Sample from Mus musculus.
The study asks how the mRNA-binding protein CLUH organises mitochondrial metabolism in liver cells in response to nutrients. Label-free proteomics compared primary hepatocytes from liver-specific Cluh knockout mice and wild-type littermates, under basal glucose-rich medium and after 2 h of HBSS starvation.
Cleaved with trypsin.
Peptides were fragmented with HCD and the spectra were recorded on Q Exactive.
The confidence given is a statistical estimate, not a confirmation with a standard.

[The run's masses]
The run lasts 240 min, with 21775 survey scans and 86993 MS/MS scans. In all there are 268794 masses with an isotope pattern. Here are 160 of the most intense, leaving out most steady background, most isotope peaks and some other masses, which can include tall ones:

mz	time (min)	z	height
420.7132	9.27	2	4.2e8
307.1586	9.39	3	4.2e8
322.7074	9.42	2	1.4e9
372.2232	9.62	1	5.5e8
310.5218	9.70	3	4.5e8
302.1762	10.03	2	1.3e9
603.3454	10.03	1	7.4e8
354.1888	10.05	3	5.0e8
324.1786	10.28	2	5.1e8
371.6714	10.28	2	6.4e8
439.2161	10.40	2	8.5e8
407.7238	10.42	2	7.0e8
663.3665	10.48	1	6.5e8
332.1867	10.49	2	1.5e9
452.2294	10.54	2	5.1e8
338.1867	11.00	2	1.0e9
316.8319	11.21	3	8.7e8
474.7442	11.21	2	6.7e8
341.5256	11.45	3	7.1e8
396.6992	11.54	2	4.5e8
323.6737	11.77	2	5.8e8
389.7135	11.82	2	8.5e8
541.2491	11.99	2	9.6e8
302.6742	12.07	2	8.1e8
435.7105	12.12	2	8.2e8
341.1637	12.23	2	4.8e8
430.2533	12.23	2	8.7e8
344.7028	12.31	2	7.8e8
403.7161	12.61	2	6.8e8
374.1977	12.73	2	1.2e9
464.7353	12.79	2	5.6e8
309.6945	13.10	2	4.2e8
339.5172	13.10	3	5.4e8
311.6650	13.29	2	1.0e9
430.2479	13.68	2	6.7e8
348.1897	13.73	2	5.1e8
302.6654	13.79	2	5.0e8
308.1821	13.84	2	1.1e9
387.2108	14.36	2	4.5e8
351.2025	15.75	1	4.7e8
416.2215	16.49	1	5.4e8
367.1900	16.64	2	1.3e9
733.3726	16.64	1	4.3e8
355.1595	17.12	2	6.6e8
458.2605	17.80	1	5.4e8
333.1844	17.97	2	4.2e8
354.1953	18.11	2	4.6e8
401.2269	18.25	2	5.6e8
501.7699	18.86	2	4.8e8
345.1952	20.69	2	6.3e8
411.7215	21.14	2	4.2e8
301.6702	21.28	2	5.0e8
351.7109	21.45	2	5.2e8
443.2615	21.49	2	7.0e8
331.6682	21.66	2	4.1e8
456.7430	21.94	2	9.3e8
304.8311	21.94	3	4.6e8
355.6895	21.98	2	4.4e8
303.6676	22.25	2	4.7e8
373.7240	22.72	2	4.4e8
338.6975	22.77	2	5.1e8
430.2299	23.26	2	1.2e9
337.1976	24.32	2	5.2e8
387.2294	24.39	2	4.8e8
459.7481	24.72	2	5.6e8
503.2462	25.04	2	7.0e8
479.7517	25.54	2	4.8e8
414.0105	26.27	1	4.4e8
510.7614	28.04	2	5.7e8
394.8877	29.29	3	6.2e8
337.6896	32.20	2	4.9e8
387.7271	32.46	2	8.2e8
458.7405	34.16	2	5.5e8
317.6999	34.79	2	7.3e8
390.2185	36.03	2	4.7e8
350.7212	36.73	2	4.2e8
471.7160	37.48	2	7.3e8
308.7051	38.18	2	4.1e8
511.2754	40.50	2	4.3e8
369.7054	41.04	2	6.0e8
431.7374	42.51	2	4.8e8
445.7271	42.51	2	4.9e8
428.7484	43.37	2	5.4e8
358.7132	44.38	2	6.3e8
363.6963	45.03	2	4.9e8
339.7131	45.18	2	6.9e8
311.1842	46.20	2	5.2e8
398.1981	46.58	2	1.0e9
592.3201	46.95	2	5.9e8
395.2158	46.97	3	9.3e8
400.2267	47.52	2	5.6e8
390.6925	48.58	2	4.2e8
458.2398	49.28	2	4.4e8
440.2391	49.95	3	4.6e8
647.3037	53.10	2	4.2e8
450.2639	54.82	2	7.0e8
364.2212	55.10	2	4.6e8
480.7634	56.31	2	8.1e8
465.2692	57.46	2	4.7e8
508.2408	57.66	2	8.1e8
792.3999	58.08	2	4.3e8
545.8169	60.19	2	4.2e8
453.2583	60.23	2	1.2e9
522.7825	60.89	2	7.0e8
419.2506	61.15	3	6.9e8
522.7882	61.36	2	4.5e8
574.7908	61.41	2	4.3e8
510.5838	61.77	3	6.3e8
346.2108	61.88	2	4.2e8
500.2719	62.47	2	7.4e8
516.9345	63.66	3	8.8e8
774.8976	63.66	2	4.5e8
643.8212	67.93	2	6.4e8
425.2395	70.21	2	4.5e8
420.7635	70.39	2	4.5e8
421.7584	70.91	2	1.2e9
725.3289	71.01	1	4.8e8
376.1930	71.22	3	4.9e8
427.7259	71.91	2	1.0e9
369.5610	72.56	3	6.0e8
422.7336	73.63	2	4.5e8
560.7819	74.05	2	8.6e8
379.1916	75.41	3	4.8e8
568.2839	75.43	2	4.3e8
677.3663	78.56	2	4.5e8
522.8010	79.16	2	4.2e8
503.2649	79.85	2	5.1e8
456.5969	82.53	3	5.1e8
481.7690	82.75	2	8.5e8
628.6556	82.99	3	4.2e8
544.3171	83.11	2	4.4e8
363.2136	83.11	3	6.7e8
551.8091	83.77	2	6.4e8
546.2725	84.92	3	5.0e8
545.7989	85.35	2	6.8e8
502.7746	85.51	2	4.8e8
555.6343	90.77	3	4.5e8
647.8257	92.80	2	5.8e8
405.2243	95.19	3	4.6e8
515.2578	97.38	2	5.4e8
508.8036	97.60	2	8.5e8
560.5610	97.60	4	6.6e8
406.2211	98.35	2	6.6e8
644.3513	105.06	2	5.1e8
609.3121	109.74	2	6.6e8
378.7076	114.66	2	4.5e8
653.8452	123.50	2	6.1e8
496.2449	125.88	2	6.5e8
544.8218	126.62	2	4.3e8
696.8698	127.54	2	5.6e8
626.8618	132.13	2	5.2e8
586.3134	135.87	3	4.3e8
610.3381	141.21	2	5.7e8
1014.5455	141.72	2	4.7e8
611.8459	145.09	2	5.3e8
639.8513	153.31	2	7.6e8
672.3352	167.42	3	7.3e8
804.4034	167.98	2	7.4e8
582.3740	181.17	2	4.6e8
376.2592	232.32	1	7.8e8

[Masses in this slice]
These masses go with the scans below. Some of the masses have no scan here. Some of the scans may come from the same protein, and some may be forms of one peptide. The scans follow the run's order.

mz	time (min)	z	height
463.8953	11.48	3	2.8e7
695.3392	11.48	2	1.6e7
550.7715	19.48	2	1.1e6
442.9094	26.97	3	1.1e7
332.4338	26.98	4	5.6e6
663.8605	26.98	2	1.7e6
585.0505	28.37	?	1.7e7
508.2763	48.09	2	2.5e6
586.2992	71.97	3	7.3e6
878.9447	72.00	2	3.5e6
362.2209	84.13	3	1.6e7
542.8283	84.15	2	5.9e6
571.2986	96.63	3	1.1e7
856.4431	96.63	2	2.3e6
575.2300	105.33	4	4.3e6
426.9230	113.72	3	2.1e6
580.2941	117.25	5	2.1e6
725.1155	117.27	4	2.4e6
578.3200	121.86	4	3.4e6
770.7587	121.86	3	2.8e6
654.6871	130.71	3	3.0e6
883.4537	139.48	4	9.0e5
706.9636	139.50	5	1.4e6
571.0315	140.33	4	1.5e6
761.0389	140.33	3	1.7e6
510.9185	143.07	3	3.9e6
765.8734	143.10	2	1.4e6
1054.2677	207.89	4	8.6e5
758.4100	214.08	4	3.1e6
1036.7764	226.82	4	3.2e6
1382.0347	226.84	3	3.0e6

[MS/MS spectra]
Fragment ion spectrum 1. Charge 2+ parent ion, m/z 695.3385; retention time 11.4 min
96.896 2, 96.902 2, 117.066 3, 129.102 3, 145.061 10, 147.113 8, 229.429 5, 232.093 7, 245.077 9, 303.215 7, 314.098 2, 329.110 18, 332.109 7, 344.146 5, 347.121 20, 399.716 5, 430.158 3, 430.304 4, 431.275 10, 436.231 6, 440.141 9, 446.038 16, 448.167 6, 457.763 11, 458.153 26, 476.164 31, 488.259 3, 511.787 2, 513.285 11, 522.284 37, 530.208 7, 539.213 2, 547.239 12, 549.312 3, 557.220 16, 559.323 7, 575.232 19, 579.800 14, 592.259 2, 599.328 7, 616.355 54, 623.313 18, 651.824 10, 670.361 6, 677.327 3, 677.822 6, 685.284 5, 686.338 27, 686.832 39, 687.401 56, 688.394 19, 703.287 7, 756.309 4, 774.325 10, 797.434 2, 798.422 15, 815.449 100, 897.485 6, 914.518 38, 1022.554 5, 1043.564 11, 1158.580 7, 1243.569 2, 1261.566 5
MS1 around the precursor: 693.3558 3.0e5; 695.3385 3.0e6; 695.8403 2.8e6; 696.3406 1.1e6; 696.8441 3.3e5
Peaks accounted for: y1 147.11, y2 303.22, y3 431.28, y5 616.36, y7 815.45, y8 914.52, y8 2+ 457.76, y9 1043.56, y9 2+ 522.28, y10 1158.58, y10 2+ 579.80, y11 2+ 623.31, y12 2+ 651.82, b2 145.06, b3 232.09, b4 347.12, b5 476.16, b6 575.23, b7 703.29, b8 774.33, b12 1243.57, y1-H2O 129.10, y5-NH3 599.33, y6-NH3 670.36, y7-NH3 798.42, y7-NH3 2+ 399.72, y8-NH3 897.49, y9-H2O 2+ 513.29, b4-H2O 329.11, b5-H2O 458.15, b6-H2O 557.22, b7-H2O 685.28, a2 117.07, a5 448.17, a6 547.24, parent-H2O 2+ 686.34, parent-NH3 2+ 686.83, DE internal 245.08, SDE-H2O internal 314.10, SDE internal 332.11, DEV internal 344.15
Best hit: SGSDEVQAGQQRK
Confidence in the match: 0.99
Runners-up: n/a
Protein: Complement C3 (C3, P01027)

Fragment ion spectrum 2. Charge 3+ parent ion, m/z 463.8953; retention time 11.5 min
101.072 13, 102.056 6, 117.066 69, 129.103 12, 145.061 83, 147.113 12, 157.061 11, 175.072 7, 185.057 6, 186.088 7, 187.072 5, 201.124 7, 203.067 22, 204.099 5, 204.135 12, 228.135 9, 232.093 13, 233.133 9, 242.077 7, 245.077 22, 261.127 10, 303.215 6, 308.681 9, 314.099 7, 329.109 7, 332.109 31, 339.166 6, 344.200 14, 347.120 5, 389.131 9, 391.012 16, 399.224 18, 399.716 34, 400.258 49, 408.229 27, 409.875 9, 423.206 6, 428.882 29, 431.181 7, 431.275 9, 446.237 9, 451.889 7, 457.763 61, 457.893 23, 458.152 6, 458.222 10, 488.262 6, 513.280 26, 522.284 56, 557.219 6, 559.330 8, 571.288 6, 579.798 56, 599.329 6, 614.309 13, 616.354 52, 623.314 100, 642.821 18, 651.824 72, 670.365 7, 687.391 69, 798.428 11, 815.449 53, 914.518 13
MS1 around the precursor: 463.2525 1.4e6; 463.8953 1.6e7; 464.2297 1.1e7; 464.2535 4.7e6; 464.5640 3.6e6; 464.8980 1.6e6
The same neutral mass as scan 1, at another charge and at about the same time. Shared peaks include that scan's y5, y7, y8, y8 2+, y9 2+, y10 2+, y11 2+ and y12 2+.
Peaks accounted for: y1 147.11, y2 303.22, y3 431.28, y4 559.33, y5 616.35, y5 2+ 308.68, y6 687.39, y6 2+ 344.20, y7 815.45, y7 2+ 408.23, y8 914.52, y8 2+ 457.76, y9 2+ 522.28, y10 2+ 579.80, y11 2+ 623.31, y12 2+ 651.82, b2 145.06, b3 232.09, b4 347.12, y1-H2O 129.10, y5-NH3 599.33, y6-NH3 670.37, y7-NH3 798.43, y7-NH3 2+ 399.72, y9-H2O 2+ 513.28, y10-NH3 2+ 571.29, y11-H2O 2+ 614.31, y12-H2O 2+ 642.82, b4-H2O 329.11, b5-H2O 458.15, b6-H2O 557.22, a2 117.07, a3 204.10, parent-H2O 3+ 457.89, parent-NH3 3+ 458.22, SD-CO internal 175.07, SD-H2O internal 185.06, GQ internal 186.09, SD internal 203.07, VQ internal 228.14, DE internal 245.08, SDE-H2O internal 314.10, SDE internal 332.11, GSDE internal 389.13, SDEV internal 431.18, imm(Q) 101.07, imm(E) 102.06
Best hit: SGSDEVQAGQQRK
Confidence in the match: 0.99
Runners-up: n/a
Protein: Complement C3 (C3, P01027)

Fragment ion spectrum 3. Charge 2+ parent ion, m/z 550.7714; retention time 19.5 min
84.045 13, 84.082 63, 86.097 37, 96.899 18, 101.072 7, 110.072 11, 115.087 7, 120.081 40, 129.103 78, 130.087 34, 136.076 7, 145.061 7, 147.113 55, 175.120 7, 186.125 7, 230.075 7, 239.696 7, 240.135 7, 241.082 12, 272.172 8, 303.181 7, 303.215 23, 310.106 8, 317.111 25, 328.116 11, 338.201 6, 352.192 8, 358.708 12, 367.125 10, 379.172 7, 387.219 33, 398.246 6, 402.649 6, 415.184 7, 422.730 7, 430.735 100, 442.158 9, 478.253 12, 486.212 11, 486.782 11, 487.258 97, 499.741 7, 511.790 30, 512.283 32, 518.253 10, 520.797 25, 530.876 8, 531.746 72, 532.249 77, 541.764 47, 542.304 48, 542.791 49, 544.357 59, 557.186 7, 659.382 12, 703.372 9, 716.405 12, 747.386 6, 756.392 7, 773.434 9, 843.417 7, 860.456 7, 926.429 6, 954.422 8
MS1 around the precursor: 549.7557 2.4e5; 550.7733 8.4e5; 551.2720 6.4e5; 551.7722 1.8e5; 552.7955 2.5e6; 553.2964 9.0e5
Peaks accounted for: y1 147.11, y2 303.22, y4 544.36, y5 659.38, y6 716.41, y6 2+ 358.71, y7 773.43, y7 2+ 387.22, y8 860.46, y8 2+ 430.74, b2 241.08, b3 328.12, b5 442.16, b6 557.19, b9 954.42, y1-H2O 129.10, y1-NH3 130.09, y7-NH3 756.39, b3-H2O 310.11, b4-H2O 367.13, a1 84.05, parent-H2O 2+ 541.76, SGGD internal 317.11, imm(K-NH3) 84.08, imm(L/I) 86.10, imm(Q) 101.07
Best hit: (-17.03)-QESGGDLQRK
Confidence in the match: 0.99
Runners-up: n/a
Protein: Integrin alpha-3 (Itga3, Q62470)

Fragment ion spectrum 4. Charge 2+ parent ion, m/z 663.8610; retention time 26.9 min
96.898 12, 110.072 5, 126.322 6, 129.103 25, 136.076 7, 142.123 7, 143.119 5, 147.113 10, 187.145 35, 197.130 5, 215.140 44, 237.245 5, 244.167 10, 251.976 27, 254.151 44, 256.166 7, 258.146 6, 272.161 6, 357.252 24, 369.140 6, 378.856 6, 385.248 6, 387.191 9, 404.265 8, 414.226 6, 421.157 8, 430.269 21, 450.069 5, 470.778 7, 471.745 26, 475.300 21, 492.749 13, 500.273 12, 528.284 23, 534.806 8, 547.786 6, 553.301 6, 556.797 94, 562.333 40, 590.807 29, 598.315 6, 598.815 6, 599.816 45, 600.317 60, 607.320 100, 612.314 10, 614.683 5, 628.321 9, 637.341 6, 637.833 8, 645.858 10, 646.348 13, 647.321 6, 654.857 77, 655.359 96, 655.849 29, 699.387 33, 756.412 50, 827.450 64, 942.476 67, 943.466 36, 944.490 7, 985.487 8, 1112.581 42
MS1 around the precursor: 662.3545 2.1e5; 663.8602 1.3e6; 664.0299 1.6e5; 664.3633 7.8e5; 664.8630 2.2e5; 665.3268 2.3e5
Peaks accounted for: y1 147.11, y3 404.27, y4 475.30, y5 562.33, y6 699.39, y7 756.41, y8 827.45, y8 2+ 414.23, y9 942.48, y9 2+ 471.75, y10 2+ 528.28, y11 1112.58, y11 2+ 556.80, y12 2+ 607.32, b2 215.14, b3 272.16, b4 385.25, b5 500.27, b12 2+ 590.81, y1-H2O 129.10, y11-H2O 2+ 547.79, y12-H2O 2+ 598.32, y12-NH3 2+ 598.82, b2-H2O 197.13, b3-H2O 254.15, b6-H2O 553.30, a2 187.15, a3 244.17, a4 357.25, parent-H2O 2+ 654.86, TGLD internal 387.19, imm(H) 110.07, parent-H2O 2+ isotope 655.36
Best hit: LTGLDAGHSATRK
Confidence in the match: 0.99
Runners-up: n/a
Protein: Sulfate anion transporter 1 (Slc26a1, P58735)

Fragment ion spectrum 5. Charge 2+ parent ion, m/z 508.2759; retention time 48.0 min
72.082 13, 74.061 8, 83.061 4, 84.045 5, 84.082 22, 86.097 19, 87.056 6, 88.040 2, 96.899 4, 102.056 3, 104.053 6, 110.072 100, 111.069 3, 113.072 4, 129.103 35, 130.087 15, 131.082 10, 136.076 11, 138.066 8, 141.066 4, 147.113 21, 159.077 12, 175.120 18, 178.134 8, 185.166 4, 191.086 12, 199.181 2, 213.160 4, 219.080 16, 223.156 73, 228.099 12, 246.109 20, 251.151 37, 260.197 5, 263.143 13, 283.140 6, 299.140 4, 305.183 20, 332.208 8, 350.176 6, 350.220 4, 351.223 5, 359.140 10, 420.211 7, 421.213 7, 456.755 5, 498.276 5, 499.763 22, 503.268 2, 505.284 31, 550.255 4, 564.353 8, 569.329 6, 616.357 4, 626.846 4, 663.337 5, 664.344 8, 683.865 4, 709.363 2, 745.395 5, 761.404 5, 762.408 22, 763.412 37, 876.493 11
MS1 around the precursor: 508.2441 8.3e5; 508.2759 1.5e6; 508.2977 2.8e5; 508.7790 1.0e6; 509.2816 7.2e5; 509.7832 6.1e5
Peaks accounted for: y1 175.12, y4 503.27, y5 616.36, y6 745.40, b5 2+ 350.18, b7 2+ 421.21, parent-NH3 2+ 499.76, imm(E-H2O) 84.05, imm(L/I) 86.10, imm(N) 87.06, imm(E) 102.06
Best hit: RNELWAAR
Confidence in the match: 0.90
Runners-up: n/a
Protein: Probable D-lactate dehydrogenase, mitochondrial (Ldhd, Q7TNG8)

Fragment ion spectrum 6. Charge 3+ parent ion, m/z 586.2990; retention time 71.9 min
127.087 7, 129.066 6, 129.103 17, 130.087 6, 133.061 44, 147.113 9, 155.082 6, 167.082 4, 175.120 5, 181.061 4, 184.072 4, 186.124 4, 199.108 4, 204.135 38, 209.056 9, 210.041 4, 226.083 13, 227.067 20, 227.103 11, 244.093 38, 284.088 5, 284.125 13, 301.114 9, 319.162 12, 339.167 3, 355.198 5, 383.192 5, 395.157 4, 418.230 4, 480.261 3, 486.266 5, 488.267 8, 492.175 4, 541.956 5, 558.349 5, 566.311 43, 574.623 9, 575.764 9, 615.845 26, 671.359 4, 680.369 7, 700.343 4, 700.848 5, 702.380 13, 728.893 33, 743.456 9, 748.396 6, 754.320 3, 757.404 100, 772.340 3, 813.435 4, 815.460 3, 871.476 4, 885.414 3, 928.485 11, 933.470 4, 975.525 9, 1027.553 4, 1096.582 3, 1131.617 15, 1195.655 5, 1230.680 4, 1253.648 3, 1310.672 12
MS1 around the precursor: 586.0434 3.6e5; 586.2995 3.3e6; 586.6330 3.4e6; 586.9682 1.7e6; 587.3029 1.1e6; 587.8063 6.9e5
Peaks accounted for: y1 147.11, y2 204.14, y3 319.16, y4 418.23, y9 975.53, y9 2+ 488.27, y11 1131.62, y11 2+ 566.31, y12 1230.68, y12 2+ 615.85, y13 2+ 680.37, y14 2+ 728.89, y14 3+ 486.27, y15 2+ 757.40, b2 244.09, b3 301.11, y1-H2O 129.10, y1-NH3 130.09, y2-H2O 186.12, y13-H2O 2+ 671.36, y15-H2O 2+ 748.40, b2-H2O 226.08, b2-NH3 227.07, b3-NH3 284.09, GP-CO internal 127.09, GP internal 155.08, PE-CO internal 199.11, PE internal 227.10, GPE internal 284.13, GPEV internal 383.19
Best hit: DQGPEVGVSNRSLVDGK
Confidence in the match: 0.99
Runners-up: n/a
Protein: Sulfate anion transporter 1 (Slc26a1, P58735)

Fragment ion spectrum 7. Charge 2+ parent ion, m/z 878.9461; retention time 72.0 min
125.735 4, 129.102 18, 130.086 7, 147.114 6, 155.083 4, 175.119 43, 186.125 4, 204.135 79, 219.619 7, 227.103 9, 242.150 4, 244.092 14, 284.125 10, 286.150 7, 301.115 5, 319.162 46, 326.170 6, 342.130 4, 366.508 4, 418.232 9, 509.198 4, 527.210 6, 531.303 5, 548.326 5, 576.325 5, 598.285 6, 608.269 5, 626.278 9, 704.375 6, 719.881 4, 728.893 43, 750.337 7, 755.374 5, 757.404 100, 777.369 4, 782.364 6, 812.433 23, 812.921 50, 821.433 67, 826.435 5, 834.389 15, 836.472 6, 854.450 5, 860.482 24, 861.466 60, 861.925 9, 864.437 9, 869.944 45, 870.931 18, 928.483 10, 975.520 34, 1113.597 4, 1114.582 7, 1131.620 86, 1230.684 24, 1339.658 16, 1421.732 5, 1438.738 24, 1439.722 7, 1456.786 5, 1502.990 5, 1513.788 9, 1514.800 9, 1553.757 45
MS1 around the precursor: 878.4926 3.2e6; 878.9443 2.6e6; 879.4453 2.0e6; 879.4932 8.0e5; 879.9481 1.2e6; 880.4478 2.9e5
Same neutral mass as scan 6, in a different charge state and at about the same time. Shared peaks include that scan's y2, y3, y4, y9, y11, y12, y14 2+ and y15 2+.
Peaks accounted for: y1 147.11, y2 204.14, y3 319.16, y4 418.23, y9 975.52, y11 1131.62, y12 1230.68, y14 1456.79, y14 2+ 728.89, y15 1513.79, y15 2+ 757.40, y16 2+ 821.43, b2 244.09, b3 301.12, b5 527.21, b6 626.28, b8 782.36, b13 1339.66, b14 1438.74, b14 2+ 719.88, b15 1553.76, b15 2+ 777.37, y1-H2O 129.10, y1-NH3 130.09, y2-H2O 186.13, y11-H2O 1113.60, y11-NH3 1114.58, y16-H2O 2+ 812.43, y16-NH3 2+ 812.92, b5-H2O 509.20, b6-H2O 608.27, a6 598.29, parent-H2O 2+ 869.94, GP internal 155.08, PE internal 227.10, GPE internal 284.13, PEV internal 326.17, y15 isotope 1514.80
Best hit: DQGPEVGVSNRSLVDGK
Confidence in the match: 0.99
Runners-up: n/a
Protein: Sulfate anion transporter 1 (Slc26a1, P58735)

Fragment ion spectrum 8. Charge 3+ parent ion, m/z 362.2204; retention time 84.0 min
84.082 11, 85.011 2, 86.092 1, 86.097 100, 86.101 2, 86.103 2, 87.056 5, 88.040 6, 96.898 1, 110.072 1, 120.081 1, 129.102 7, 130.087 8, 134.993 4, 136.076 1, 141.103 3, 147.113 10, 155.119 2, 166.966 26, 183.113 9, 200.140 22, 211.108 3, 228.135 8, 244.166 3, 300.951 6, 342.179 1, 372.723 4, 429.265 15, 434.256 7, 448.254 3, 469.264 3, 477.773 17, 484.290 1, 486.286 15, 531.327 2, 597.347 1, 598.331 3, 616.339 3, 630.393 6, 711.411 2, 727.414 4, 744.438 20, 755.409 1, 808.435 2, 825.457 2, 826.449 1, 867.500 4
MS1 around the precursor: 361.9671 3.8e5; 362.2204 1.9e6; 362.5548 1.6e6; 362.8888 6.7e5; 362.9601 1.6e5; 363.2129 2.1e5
Peaks accounted for: y1 147.11, y4 531.33, y5 630.39, y6 744.44, y6 2+ 372.72, y7 2+ 429.27, y8 2+ 486.29, b2 228.14, y1-H2O 129.10, y1-NH3 130.09, y6-NH3 727.41, y8-NH3 2+ 477.77, b2-NH3 211.11, a2 200.14, NLN internal 342.18, VRLD internal 484.29, imm(K-NH3) 84.08, imm(L/I) 86.10, imm(N) 87.06, imm(D) 88.04
Best hit: INLNVRLDK
Confidence in the match: 0.99
Runners-up: n/a
Protein: Complement C3 (C3, P01027)

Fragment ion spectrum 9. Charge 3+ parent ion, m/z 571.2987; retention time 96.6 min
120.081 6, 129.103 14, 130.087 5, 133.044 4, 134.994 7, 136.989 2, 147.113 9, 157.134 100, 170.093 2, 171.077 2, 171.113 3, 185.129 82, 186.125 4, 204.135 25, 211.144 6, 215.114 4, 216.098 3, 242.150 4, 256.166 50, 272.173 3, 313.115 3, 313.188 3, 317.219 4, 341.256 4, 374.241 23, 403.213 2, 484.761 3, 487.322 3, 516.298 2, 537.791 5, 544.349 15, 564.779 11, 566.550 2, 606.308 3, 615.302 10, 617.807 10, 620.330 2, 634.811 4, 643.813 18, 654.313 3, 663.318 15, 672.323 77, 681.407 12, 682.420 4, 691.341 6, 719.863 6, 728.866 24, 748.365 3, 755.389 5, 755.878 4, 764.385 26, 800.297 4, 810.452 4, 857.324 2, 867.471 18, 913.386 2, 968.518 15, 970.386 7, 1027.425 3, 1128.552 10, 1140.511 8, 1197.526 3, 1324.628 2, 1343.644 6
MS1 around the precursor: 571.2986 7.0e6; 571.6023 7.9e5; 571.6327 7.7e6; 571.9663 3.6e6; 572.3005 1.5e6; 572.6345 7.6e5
Peaks accounted for: y1 147.11, y2 204.14, y3 317.22, y4 374.24, y5 487.32, y6 544.35, y7 681.41, y8 810.45, y9 867.47, y10 968.52, y10 2+ 484.76, y11 1128.55, y11 2+ 564.78, y12 2+ 615.30, y13 2+ 643.81, y14 1343.64, y14 2+ 672.32, y15 2+ 728.87, y16 2+ 764.39, b2 185.13, b3 256.17, y1-H2O 129.10, y1-NH3 130.09, y2-H2O 186.13, y13-H2O 2+ 634.81, y14-H2O 2+ 663.32, y15-H2O 2+ 719.86, y16-NH3 2+ 755.88, a2 157.13, LG internal 171.11, GGT internal 216.10, ALG internal 242.15, imm(C(cam)) 133.04
Best hit: ALALGGTC(+57.02)TGEHGIGLGK
Confidence in the match: 0.99
Runners-up: n/a
Protein: Probable D-lactate dehydrogenase, mitochondrial (Ldhd, Q7TNG8)

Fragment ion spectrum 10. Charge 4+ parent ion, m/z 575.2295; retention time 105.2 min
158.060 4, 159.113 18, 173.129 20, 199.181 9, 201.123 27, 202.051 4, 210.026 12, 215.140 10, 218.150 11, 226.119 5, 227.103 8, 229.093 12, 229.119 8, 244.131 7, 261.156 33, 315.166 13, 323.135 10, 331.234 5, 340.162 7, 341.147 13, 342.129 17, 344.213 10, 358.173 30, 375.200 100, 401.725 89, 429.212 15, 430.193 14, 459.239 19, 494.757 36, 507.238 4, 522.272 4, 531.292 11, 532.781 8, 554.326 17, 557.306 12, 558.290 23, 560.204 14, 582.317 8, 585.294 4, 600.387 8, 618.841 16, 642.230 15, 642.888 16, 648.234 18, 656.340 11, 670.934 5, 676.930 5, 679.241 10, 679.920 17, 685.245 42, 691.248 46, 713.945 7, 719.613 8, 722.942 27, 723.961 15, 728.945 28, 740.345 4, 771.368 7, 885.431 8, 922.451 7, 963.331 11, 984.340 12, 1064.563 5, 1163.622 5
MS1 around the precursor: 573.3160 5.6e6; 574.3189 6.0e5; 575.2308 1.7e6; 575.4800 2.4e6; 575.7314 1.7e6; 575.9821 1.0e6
Peaks accounted for: nothing assigned
Best hit: no reliable match

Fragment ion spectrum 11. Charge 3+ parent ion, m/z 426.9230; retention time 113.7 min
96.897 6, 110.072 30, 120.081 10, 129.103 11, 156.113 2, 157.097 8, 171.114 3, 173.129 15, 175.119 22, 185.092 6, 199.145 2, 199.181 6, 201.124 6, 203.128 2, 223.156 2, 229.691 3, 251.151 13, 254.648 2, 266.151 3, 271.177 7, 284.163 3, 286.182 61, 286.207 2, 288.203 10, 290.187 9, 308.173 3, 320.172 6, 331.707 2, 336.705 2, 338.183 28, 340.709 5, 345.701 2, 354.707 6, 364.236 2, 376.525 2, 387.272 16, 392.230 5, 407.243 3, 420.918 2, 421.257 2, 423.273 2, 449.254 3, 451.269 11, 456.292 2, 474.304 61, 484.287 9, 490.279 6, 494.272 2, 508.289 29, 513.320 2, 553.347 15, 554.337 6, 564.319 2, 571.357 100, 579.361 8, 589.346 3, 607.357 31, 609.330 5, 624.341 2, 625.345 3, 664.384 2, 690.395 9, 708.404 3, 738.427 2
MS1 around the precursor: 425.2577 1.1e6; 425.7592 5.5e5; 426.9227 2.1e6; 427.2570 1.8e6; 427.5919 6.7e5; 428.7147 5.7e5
Peaks accounted for: y1 175.12, y2 288.20, y3 387.27, y4 474.30, y5 571.36, y5 2+ 286.18, y6 2+ 336.71, b2 201.12, b3 338.18, b4 451.27, b5 508.29, b5 2+ 254.65, b6 607.36, b7 708.40, b7 2+ 354.71, y2-NH3 271.18, y4-H2O 456.29, y5-H2O 553.35, y5-NH3 554.34, b3-H2O 320.17, b5-H2O 490.28, b6-H2O 589.35, b7-H2O 690.40, b7-H2O 2+ 345.70, a2 173.13, a4 423.27, a6 579.36, parent-H2O 3+ 420.92, GV-CO internal 129.10, GV internal 157.10, LG internal 171.11, PS internal 185.09, LH-CO internal 223.16, LH internal 251.15, PSV-H2O internal 266.15, PSV internal 284.16, HLG internal 308.17, LHL internal 364.24, HLGV internal 407.24, LHLG internal 421.26, imm(H) 110.07
Best hit: SLHLGVTPSVLR
Confidence in the match: 0.99
Runners-up: n/a
Protein: Tripeptidyl-peptidase 1 (Tpp1, O89023)

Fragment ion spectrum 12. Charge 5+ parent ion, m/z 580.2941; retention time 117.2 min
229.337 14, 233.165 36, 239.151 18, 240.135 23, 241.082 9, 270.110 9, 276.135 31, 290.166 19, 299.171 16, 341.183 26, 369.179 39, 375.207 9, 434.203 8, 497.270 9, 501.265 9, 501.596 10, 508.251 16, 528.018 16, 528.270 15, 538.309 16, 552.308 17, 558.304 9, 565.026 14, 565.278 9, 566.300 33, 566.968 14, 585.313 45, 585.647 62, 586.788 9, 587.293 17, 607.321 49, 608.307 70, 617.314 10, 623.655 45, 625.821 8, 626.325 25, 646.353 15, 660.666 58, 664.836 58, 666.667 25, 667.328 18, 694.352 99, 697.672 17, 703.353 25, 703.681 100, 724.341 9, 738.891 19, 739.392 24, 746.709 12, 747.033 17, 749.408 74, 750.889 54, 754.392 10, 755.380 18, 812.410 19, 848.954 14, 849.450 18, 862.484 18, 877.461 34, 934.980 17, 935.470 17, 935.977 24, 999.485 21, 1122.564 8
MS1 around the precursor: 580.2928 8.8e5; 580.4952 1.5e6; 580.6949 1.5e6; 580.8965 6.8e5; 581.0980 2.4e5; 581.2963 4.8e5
Peaks accounted for: y7 749.41, y7 2+ 375.21, y8 862.48, y9 2+ 497.27, y10 1122.56, y11 2+ 625.82, y12 2+ 694.35, y13 2+ 750.89, y15 2+ 848.95, y15 3+ 566.30, y16 2+ 877.46, y16 3+ 585.31, y17 2+ 934.98, y17 3+ 623.66, y18 2+ 999.49, y18 3+ 666.67, y11-NH3 2+ 617.31, b2-H2O 239.15, b2-NH3 240.14, b5-H2O 508.25, b6-H2O 607.32, b6-NH3 608.31, b7-H2O 754.39, b7-NH3 755.38, PDG internal 270.11, FQ internal 276.14, KPD internal 341.18, PDGV internal 369.18, y16 3+ isotope 585.65, y15 2+ isotope 849.45
Best hit: QKPDGVFQEDGPVIHQEMIGGFRNAK
Confidence in the match: 0.90
Runners-up: n/a
Protein: Complement C3 (C3, P01027)

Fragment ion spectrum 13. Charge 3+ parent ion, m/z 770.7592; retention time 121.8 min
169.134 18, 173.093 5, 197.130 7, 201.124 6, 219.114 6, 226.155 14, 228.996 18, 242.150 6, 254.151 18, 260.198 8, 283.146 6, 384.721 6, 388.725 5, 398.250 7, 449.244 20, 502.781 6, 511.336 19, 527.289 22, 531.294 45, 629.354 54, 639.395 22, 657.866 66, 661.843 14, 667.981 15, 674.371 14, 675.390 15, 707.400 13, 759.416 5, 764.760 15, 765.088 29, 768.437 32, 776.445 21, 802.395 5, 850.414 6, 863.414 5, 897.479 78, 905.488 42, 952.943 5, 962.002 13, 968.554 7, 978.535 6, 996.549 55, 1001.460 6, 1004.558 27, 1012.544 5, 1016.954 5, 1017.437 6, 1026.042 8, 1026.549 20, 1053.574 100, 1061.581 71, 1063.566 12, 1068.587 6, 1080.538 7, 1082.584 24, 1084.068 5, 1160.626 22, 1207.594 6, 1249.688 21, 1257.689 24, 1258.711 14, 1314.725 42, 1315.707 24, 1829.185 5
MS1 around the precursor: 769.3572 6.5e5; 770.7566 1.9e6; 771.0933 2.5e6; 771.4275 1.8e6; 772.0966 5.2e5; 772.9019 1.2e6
Peaks accounted for: y2 260.20, y5 675.39, y6 776.45, y6 2+ 388.73, y7 905.49, y8 1004.56, y8 2+ 502.78, y9 1061.58, y9 2+ 531.29, y11 1257.69, y11 2+ 629.35, y12 1314.73, y12 2+ 657.87, y13 2+ 707.40, b3 398.25, b4 511.34, b5 639.40, b6 768.44, b6 2+ 384.72, b7 897.48, b7 2+ 449.24, b8 996.55, b9 1053.57, b9 2+ 527.29, b11 1249.69, b17 2+ 962.00, b18 2+ 1026.04, b19 2+ 1082.58, y6-NH3 759.42, y19-H2O 2+ 1068.59, b8-H2O 978.54, a8 968.55, parent-H2O 3+ 764.76, parent-NH3 3+ 765.09, PV-CO internal 169.13, PV internal 197.13, QL internal 242.15, VGP internal 254.15
Best hit: RQLLQEEVGPVGVETMRQLK
Confidence in the match: 0.99
Runners-up: n/a
Protein: Probable D-lactate dehydrogenase, mitochondrial (Ldhd, Q7TNG8)

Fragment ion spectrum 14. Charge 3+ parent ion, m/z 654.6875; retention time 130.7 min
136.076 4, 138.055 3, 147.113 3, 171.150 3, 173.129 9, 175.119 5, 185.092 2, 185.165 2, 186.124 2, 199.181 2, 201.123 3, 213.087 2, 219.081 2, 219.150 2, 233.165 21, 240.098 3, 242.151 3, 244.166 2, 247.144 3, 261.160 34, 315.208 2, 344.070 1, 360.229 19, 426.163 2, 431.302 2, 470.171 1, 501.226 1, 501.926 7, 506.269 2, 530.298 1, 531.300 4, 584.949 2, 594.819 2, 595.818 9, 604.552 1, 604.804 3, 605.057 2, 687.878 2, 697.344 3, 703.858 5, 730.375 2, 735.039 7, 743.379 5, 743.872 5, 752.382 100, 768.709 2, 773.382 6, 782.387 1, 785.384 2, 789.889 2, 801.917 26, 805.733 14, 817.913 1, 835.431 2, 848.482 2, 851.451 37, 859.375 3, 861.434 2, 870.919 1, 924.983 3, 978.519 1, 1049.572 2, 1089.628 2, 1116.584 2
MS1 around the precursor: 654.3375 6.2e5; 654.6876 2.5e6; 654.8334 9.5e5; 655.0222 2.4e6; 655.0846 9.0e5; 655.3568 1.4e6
Peaks accounted for: y1 175.12, y4 506.27, y9 2+ 531.30, y10 2+ 595.82, y12 2+ 703.86, y13 2+ 752.38, y14 2+ 801.92, y15 2+ 851.45, y16 2+ 924.98, b2 261.16, b3 360.23, y13-H2O 2+ 743.38, y13-NH3 2+ 743.87, a2 233.17, FV-CO internal 219.15, FV internal 247.14, imm(Y) 136.08
Best hit: LFVVPTDESQARIPYAR
Confidence in the match: 0.99
Runners-up: n/a
Protein: 5'-3' exonuclease PLD3 (Pld3, O35405)

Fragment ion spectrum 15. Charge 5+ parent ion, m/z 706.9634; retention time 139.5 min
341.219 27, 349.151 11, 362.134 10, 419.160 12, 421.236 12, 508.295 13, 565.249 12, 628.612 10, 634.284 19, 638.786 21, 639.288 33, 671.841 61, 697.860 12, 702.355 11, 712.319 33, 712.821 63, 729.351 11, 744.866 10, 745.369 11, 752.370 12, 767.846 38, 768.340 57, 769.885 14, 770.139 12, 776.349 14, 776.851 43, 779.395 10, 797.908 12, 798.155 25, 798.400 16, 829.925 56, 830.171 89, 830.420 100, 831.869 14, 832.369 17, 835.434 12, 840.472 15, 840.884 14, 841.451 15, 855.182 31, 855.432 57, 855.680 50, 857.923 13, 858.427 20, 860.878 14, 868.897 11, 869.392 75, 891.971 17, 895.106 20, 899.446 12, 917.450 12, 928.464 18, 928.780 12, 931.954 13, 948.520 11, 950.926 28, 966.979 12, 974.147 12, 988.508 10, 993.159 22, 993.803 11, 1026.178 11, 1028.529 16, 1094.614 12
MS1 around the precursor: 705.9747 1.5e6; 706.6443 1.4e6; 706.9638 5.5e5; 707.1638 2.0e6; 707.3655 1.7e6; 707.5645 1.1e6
Peaks accounted for: y8 2+ 508.30, y11 2+ 671.84, y12 2+ 729.35, y14 2+ 835.43, y15 2+ 891.97, y16 2+ 948.52, y17 2+ 1028.53, y23 3+ 895.11, y13-H2O 2+ 769.89
Best hit: LTGAIVGHVGDGNFHC(+57.02)ILLVDPDDAEEQRRVK
Confidence in the match: 0.90
Runners-up: n/a
Protein: Probable D-lactate dehydrogenase, mitochondrial (Ldhd, Q7TNG8)

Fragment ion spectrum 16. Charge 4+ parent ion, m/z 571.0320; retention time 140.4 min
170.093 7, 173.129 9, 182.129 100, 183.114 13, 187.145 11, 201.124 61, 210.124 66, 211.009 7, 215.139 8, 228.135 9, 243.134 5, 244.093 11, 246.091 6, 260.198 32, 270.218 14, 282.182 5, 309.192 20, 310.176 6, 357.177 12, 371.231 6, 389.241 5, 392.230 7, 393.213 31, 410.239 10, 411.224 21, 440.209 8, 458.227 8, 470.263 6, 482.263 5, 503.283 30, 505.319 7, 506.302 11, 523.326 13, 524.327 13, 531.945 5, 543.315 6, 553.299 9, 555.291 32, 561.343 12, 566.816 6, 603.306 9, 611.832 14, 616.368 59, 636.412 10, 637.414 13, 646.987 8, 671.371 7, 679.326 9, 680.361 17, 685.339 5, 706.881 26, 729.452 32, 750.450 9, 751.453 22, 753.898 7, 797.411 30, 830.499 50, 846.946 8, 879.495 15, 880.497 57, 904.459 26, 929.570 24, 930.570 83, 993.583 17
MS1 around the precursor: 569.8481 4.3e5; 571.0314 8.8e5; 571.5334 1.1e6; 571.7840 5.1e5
Peaks accounted for: y10 2+ 555.29, y11 2+ 611.83, y12 2+ 680.36, y13 2+ 753.90, y14 2+ 797.41, y14 3+ 531.95, y15 2+ 846.95, y16 2+ 904.46, y16 3+ 603.31, y17 3+ 646.99, a2 201.12
Best hit: DLNMDVSFHLPSRSSATTFR
Confidence in the match: 0.90
Runners-up: n/a
Protein: Complement C3 (C3, P01027)

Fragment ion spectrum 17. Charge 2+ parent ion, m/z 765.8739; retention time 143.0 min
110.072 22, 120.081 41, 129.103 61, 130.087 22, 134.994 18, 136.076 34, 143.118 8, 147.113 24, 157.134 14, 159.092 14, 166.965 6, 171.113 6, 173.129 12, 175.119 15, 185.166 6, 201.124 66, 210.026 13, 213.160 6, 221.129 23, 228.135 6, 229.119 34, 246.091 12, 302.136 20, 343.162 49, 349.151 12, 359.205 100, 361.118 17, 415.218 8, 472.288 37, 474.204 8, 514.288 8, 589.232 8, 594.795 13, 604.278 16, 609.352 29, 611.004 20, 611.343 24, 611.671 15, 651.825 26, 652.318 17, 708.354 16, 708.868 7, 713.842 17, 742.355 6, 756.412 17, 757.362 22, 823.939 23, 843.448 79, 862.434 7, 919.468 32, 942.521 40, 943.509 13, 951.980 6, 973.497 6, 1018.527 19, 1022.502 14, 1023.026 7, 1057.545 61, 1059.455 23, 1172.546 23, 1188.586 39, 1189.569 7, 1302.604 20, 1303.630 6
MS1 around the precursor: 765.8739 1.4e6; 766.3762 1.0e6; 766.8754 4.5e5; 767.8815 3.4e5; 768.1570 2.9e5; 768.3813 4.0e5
Peaks accounted for: y1 175.12, y3 359.21, y4 472.29, y5 609.35, y6 756.41, y7 843.45, y8 942.52, y9 1057.55, y10 1188.59, y10 2+ 594.80, y11 1302.60, y11 2+ 651.83, y12 2+ 708.35, b2 229.12, b3 343.16, b4 474.20, b5 589.23, b9 1059.46, b10 1172.55, a2 201.12, parent-NH3 2+ 757.36, LN internal 228.14, NM internal 246.09, DVS internal 302.14, NMD internal 361.12, imm(H) 110.07, imm(F) 120.08
Best hit: DLNMDVSFHLPSR
Confidence in the match: 0.99
Runners-up: n/a
Protein: Complement C3 (C3, P01027)

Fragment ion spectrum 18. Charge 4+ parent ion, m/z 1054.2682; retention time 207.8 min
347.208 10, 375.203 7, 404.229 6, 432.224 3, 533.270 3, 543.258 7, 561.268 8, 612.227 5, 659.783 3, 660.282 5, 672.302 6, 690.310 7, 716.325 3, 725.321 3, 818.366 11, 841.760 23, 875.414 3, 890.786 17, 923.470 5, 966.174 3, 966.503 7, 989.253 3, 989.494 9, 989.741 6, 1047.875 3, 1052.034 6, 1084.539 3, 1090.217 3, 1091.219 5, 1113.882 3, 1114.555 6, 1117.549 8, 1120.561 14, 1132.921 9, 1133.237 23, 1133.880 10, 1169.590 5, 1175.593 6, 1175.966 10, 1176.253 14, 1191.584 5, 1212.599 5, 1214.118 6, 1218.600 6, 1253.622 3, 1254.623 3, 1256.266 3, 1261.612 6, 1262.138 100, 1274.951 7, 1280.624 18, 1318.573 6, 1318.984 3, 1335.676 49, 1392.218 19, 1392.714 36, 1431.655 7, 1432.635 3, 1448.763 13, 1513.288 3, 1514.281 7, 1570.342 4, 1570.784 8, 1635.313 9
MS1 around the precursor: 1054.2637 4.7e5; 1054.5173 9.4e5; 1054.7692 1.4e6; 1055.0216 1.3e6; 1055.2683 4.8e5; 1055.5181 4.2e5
Peaks accounted for: y17 2+ 923.47, y20 2+ 1052.03, y21 2+ 1120.56, y24 2+ 1262.14, y24 3+ 841.76, y25 2+ 1335.68, y25 3+ 890.79, y26 2+ 1392.22, y27 2+ 1448.76, y27 3+ 966.17, y28 2+ 1513.29, y30 3+ 1090.22, y31 3+ 1113.88, y32 3+ 1132.92, y33 3+ 1175.59, y34 3+ 1218.60, y35 3+ 1261.61, y36 3+ 1280.62, b4 375.20, b5 432.22, b6 561.27, b7 690.31, b8 818.37, b13 1318.57, b14 1431.66, y24-NH3 2+ 1253.62, b6-H2O 543.26, b7-H2O 672.30, a4 347.21, a5 404.23, a6 533.27, y27 3+ isotope 966.50, y26 2+ isotope 1392.71
Best hit: GGFLGEEQGAENELLFPSVHSAVEAAC(+57.02)ARREELLAADSAL
Confidence in the match: 0.90
Runners-up: n/a
Protein: Sulfate anion transporter 1 (Slc26a1, P58735)

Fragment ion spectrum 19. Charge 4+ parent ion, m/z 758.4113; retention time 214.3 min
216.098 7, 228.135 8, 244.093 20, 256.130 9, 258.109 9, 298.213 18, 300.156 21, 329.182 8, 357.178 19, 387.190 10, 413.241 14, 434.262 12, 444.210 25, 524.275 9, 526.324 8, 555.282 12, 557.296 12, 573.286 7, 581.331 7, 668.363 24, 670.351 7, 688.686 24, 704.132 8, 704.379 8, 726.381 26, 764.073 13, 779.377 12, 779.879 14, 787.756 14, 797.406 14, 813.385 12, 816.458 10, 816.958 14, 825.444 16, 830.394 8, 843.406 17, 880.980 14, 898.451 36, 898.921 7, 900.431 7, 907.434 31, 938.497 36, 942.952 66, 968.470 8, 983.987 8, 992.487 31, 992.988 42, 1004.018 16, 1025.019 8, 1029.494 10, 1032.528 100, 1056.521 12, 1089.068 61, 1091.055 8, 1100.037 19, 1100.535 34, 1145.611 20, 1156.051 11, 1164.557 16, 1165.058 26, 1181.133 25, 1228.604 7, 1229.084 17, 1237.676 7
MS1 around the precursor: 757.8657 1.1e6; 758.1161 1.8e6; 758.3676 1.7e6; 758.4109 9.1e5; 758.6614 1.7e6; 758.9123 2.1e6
Peaks accounted for: nothing assigned
Best hit: unassigned

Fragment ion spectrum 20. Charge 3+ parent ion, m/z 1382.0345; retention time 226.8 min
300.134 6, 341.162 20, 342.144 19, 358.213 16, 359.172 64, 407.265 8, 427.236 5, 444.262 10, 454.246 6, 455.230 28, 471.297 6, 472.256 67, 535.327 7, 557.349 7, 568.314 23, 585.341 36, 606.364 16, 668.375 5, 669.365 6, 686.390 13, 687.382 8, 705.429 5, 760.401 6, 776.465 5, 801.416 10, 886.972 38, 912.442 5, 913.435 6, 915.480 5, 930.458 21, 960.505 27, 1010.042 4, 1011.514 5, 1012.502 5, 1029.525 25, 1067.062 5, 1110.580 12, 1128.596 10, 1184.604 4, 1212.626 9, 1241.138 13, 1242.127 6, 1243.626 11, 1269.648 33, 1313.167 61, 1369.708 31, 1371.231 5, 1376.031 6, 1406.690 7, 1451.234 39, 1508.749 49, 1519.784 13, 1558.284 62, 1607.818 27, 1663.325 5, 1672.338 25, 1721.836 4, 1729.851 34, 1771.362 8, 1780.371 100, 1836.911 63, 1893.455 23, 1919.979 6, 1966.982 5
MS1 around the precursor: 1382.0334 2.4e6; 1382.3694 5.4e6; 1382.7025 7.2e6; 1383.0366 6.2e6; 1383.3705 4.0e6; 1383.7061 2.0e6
Peaks accounted for: y3 407.27, y4 535.33, y5 606.36, y6 705.43, y7 776.47, y13 2+ 760.40, y15 2+ 886.97, y16 2+ 960.51, y17 2+ 1010.04, y18 2+ 1067.06, y19 2+ 1110.58, y21 2+ 1212.63, y22 2+ 1241.14, y23 2+ 1269.65, y25 2+ 1369.71, y26 2+ 1451.23, y27 2+ 1508.75, y28 2+ 1558.28, y29 2+ 1607.82, y30 2+ 1672.34, y31 2+ 1729.85, y32 2+ 1780.37, y33 2+ 1836.91, y34 2+ 1893.46, y35 2+ 1966.98, b3 359.17, b4 472.26, b5 585.34, b6 686.39, b7 801.42, b8 930.46, b9 1029.53, b10 1128.60, b11 1243.63, b12 1406.69, b13 1519.78, b24 2+ 1313.17, y30-H2O 2+ 1663.33, y32-H2O 2+ 1771.36, b3-H2O 341.16, b3-NH3 342.14, b4-H2O 454.25, b4-NH3 455.23, b5-NH3 568.31, b6-H2O 668.38, b6-NH3 669.37, b8-H2O 912.44, b8-NH3 913.44, b9-H2O 1011.51, b9-NH3 1012.50, a4 444.26, a5 557.35, parent-H2O 3+ 1376.03, PFL internal 358.21, PFLI internal 471.30
Best hit: NPFLITDEVVDYISGGGFSNVFPRPPYQEEAVAQFLK
Confidence in the match: 0.99
Runners-up: n/a
Protein: Tripeptidyl-peptidase 1 (Tpp1, O89023)

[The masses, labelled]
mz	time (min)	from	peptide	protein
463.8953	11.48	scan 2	SGSDEVQAGQQRK	C3
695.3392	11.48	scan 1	SGSDEVQAGQQRK	C3
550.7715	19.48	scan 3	(-17.03)-QESGGDLQRK	Itga3
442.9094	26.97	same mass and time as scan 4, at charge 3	LTGLDAGHSATRK	Slc26a1
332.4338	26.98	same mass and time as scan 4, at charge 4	LTGLDAGHSATRK	Slc26a1
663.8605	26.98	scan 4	LTGLDAGHSATRK	Slc26a1
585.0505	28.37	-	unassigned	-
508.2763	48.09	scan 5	RNELWAAR	Ldhd
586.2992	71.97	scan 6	DQGPEVGVSNRSLVDGK	Slc26a1
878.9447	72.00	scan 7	DQGPEVGVSNRSLVDGK	Slc26a1
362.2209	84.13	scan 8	INLNVRLDK	C3
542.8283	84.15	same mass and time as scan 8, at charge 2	INLNVRLDK	C3
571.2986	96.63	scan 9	ALALGGTC(+57.02)TGEHGIGLGK	Ldhd
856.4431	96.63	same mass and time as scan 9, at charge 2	ALALGGTC(+57.02)TGEHGIGLGK	Ldhd
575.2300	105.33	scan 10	unassigned	-
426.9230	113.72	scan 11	SLHLGVTPSVLR	Tpp1
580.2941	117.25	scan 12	QKPDGVFQEDGPVIHQEMIGGFRNAK	C3
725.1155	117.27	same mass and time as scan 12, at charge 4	QKPDGVFQEDGPVIHQEMIGGFRNAK	C3
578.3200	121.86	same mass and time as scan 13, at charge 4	RQLLQEEVGPVGVETMRQLK	Ldhd
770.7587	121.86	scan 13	RQLLQEEVGPVGVETMRQLK	Ldhd
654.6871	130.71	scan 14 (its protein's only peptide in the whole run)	LFVVPTDESQARIPYAR	Pld3 (rests on one peptide)
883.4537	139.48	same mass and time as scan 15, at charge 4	LTGAIVGHVGDGNFHC(+57.02)ILLVDPDDAEEQRRVK	Ldhd
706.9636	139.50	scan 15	LTGAIVGHVGDGNFHC(+57.02)ILLVDPDDAEEQRRVK	Ldhd
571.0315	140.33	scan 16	DLNMDVSFHLPSRSSATTFR	C3
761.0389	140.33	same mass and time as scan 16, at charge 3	DLNMDVSFHLPSRSSATTFR	C3
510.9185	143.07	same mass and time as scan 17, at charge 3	DLNMDVSFHLPSR	C3
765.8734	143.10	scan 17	DLNMDVSFHLPSR	C3
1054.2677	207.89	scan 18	GGFLGEEQGAENELLFPSVHSAVEAAC(+57.02)ARREELLAADSAL	Slc26a1
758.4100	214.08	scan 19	unassigned	-
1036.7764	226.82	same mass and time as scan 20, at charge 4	NPFLITDEVVDYISGGGFSNVFPRPPYQEEAVAQFLK	Tpp1
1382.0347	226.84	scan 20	NPFLITDEVVDYISGGGFSNVFPRPPYQEEAVAQFLK	Tpp1

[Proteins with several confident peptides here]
- Scans 1, 2, 8, 12, 16 and 17: 5 peptides of Complement C3 (C3, P01027). These scans cover residues 1112-1137, 1291-1310, 1527-1535 and 1571-1583 of its 1663 residues.
- Scans 4, 6, 7 and 18: 3 peptides of Sulfate anion transporter 1 (Slc26a1, P58735). These scans cover residues 566-595 and 665-704 of its 704 residues.
- Scans 5, 9, 13 and 15: 4 peptides of Probable D-lactate dehydrogenase, mitochondrial (Ldhd, Q7TNG8). These scans cover residues 340-347, 391-422 and 432-469 of its 484 residues.
- Scans 11 and 20: 2 peptides of Tripeptidyl-peptidase 1 (Tpp1, O89023). These scans cover residues 194-205 and 394-430 of its 562 residues.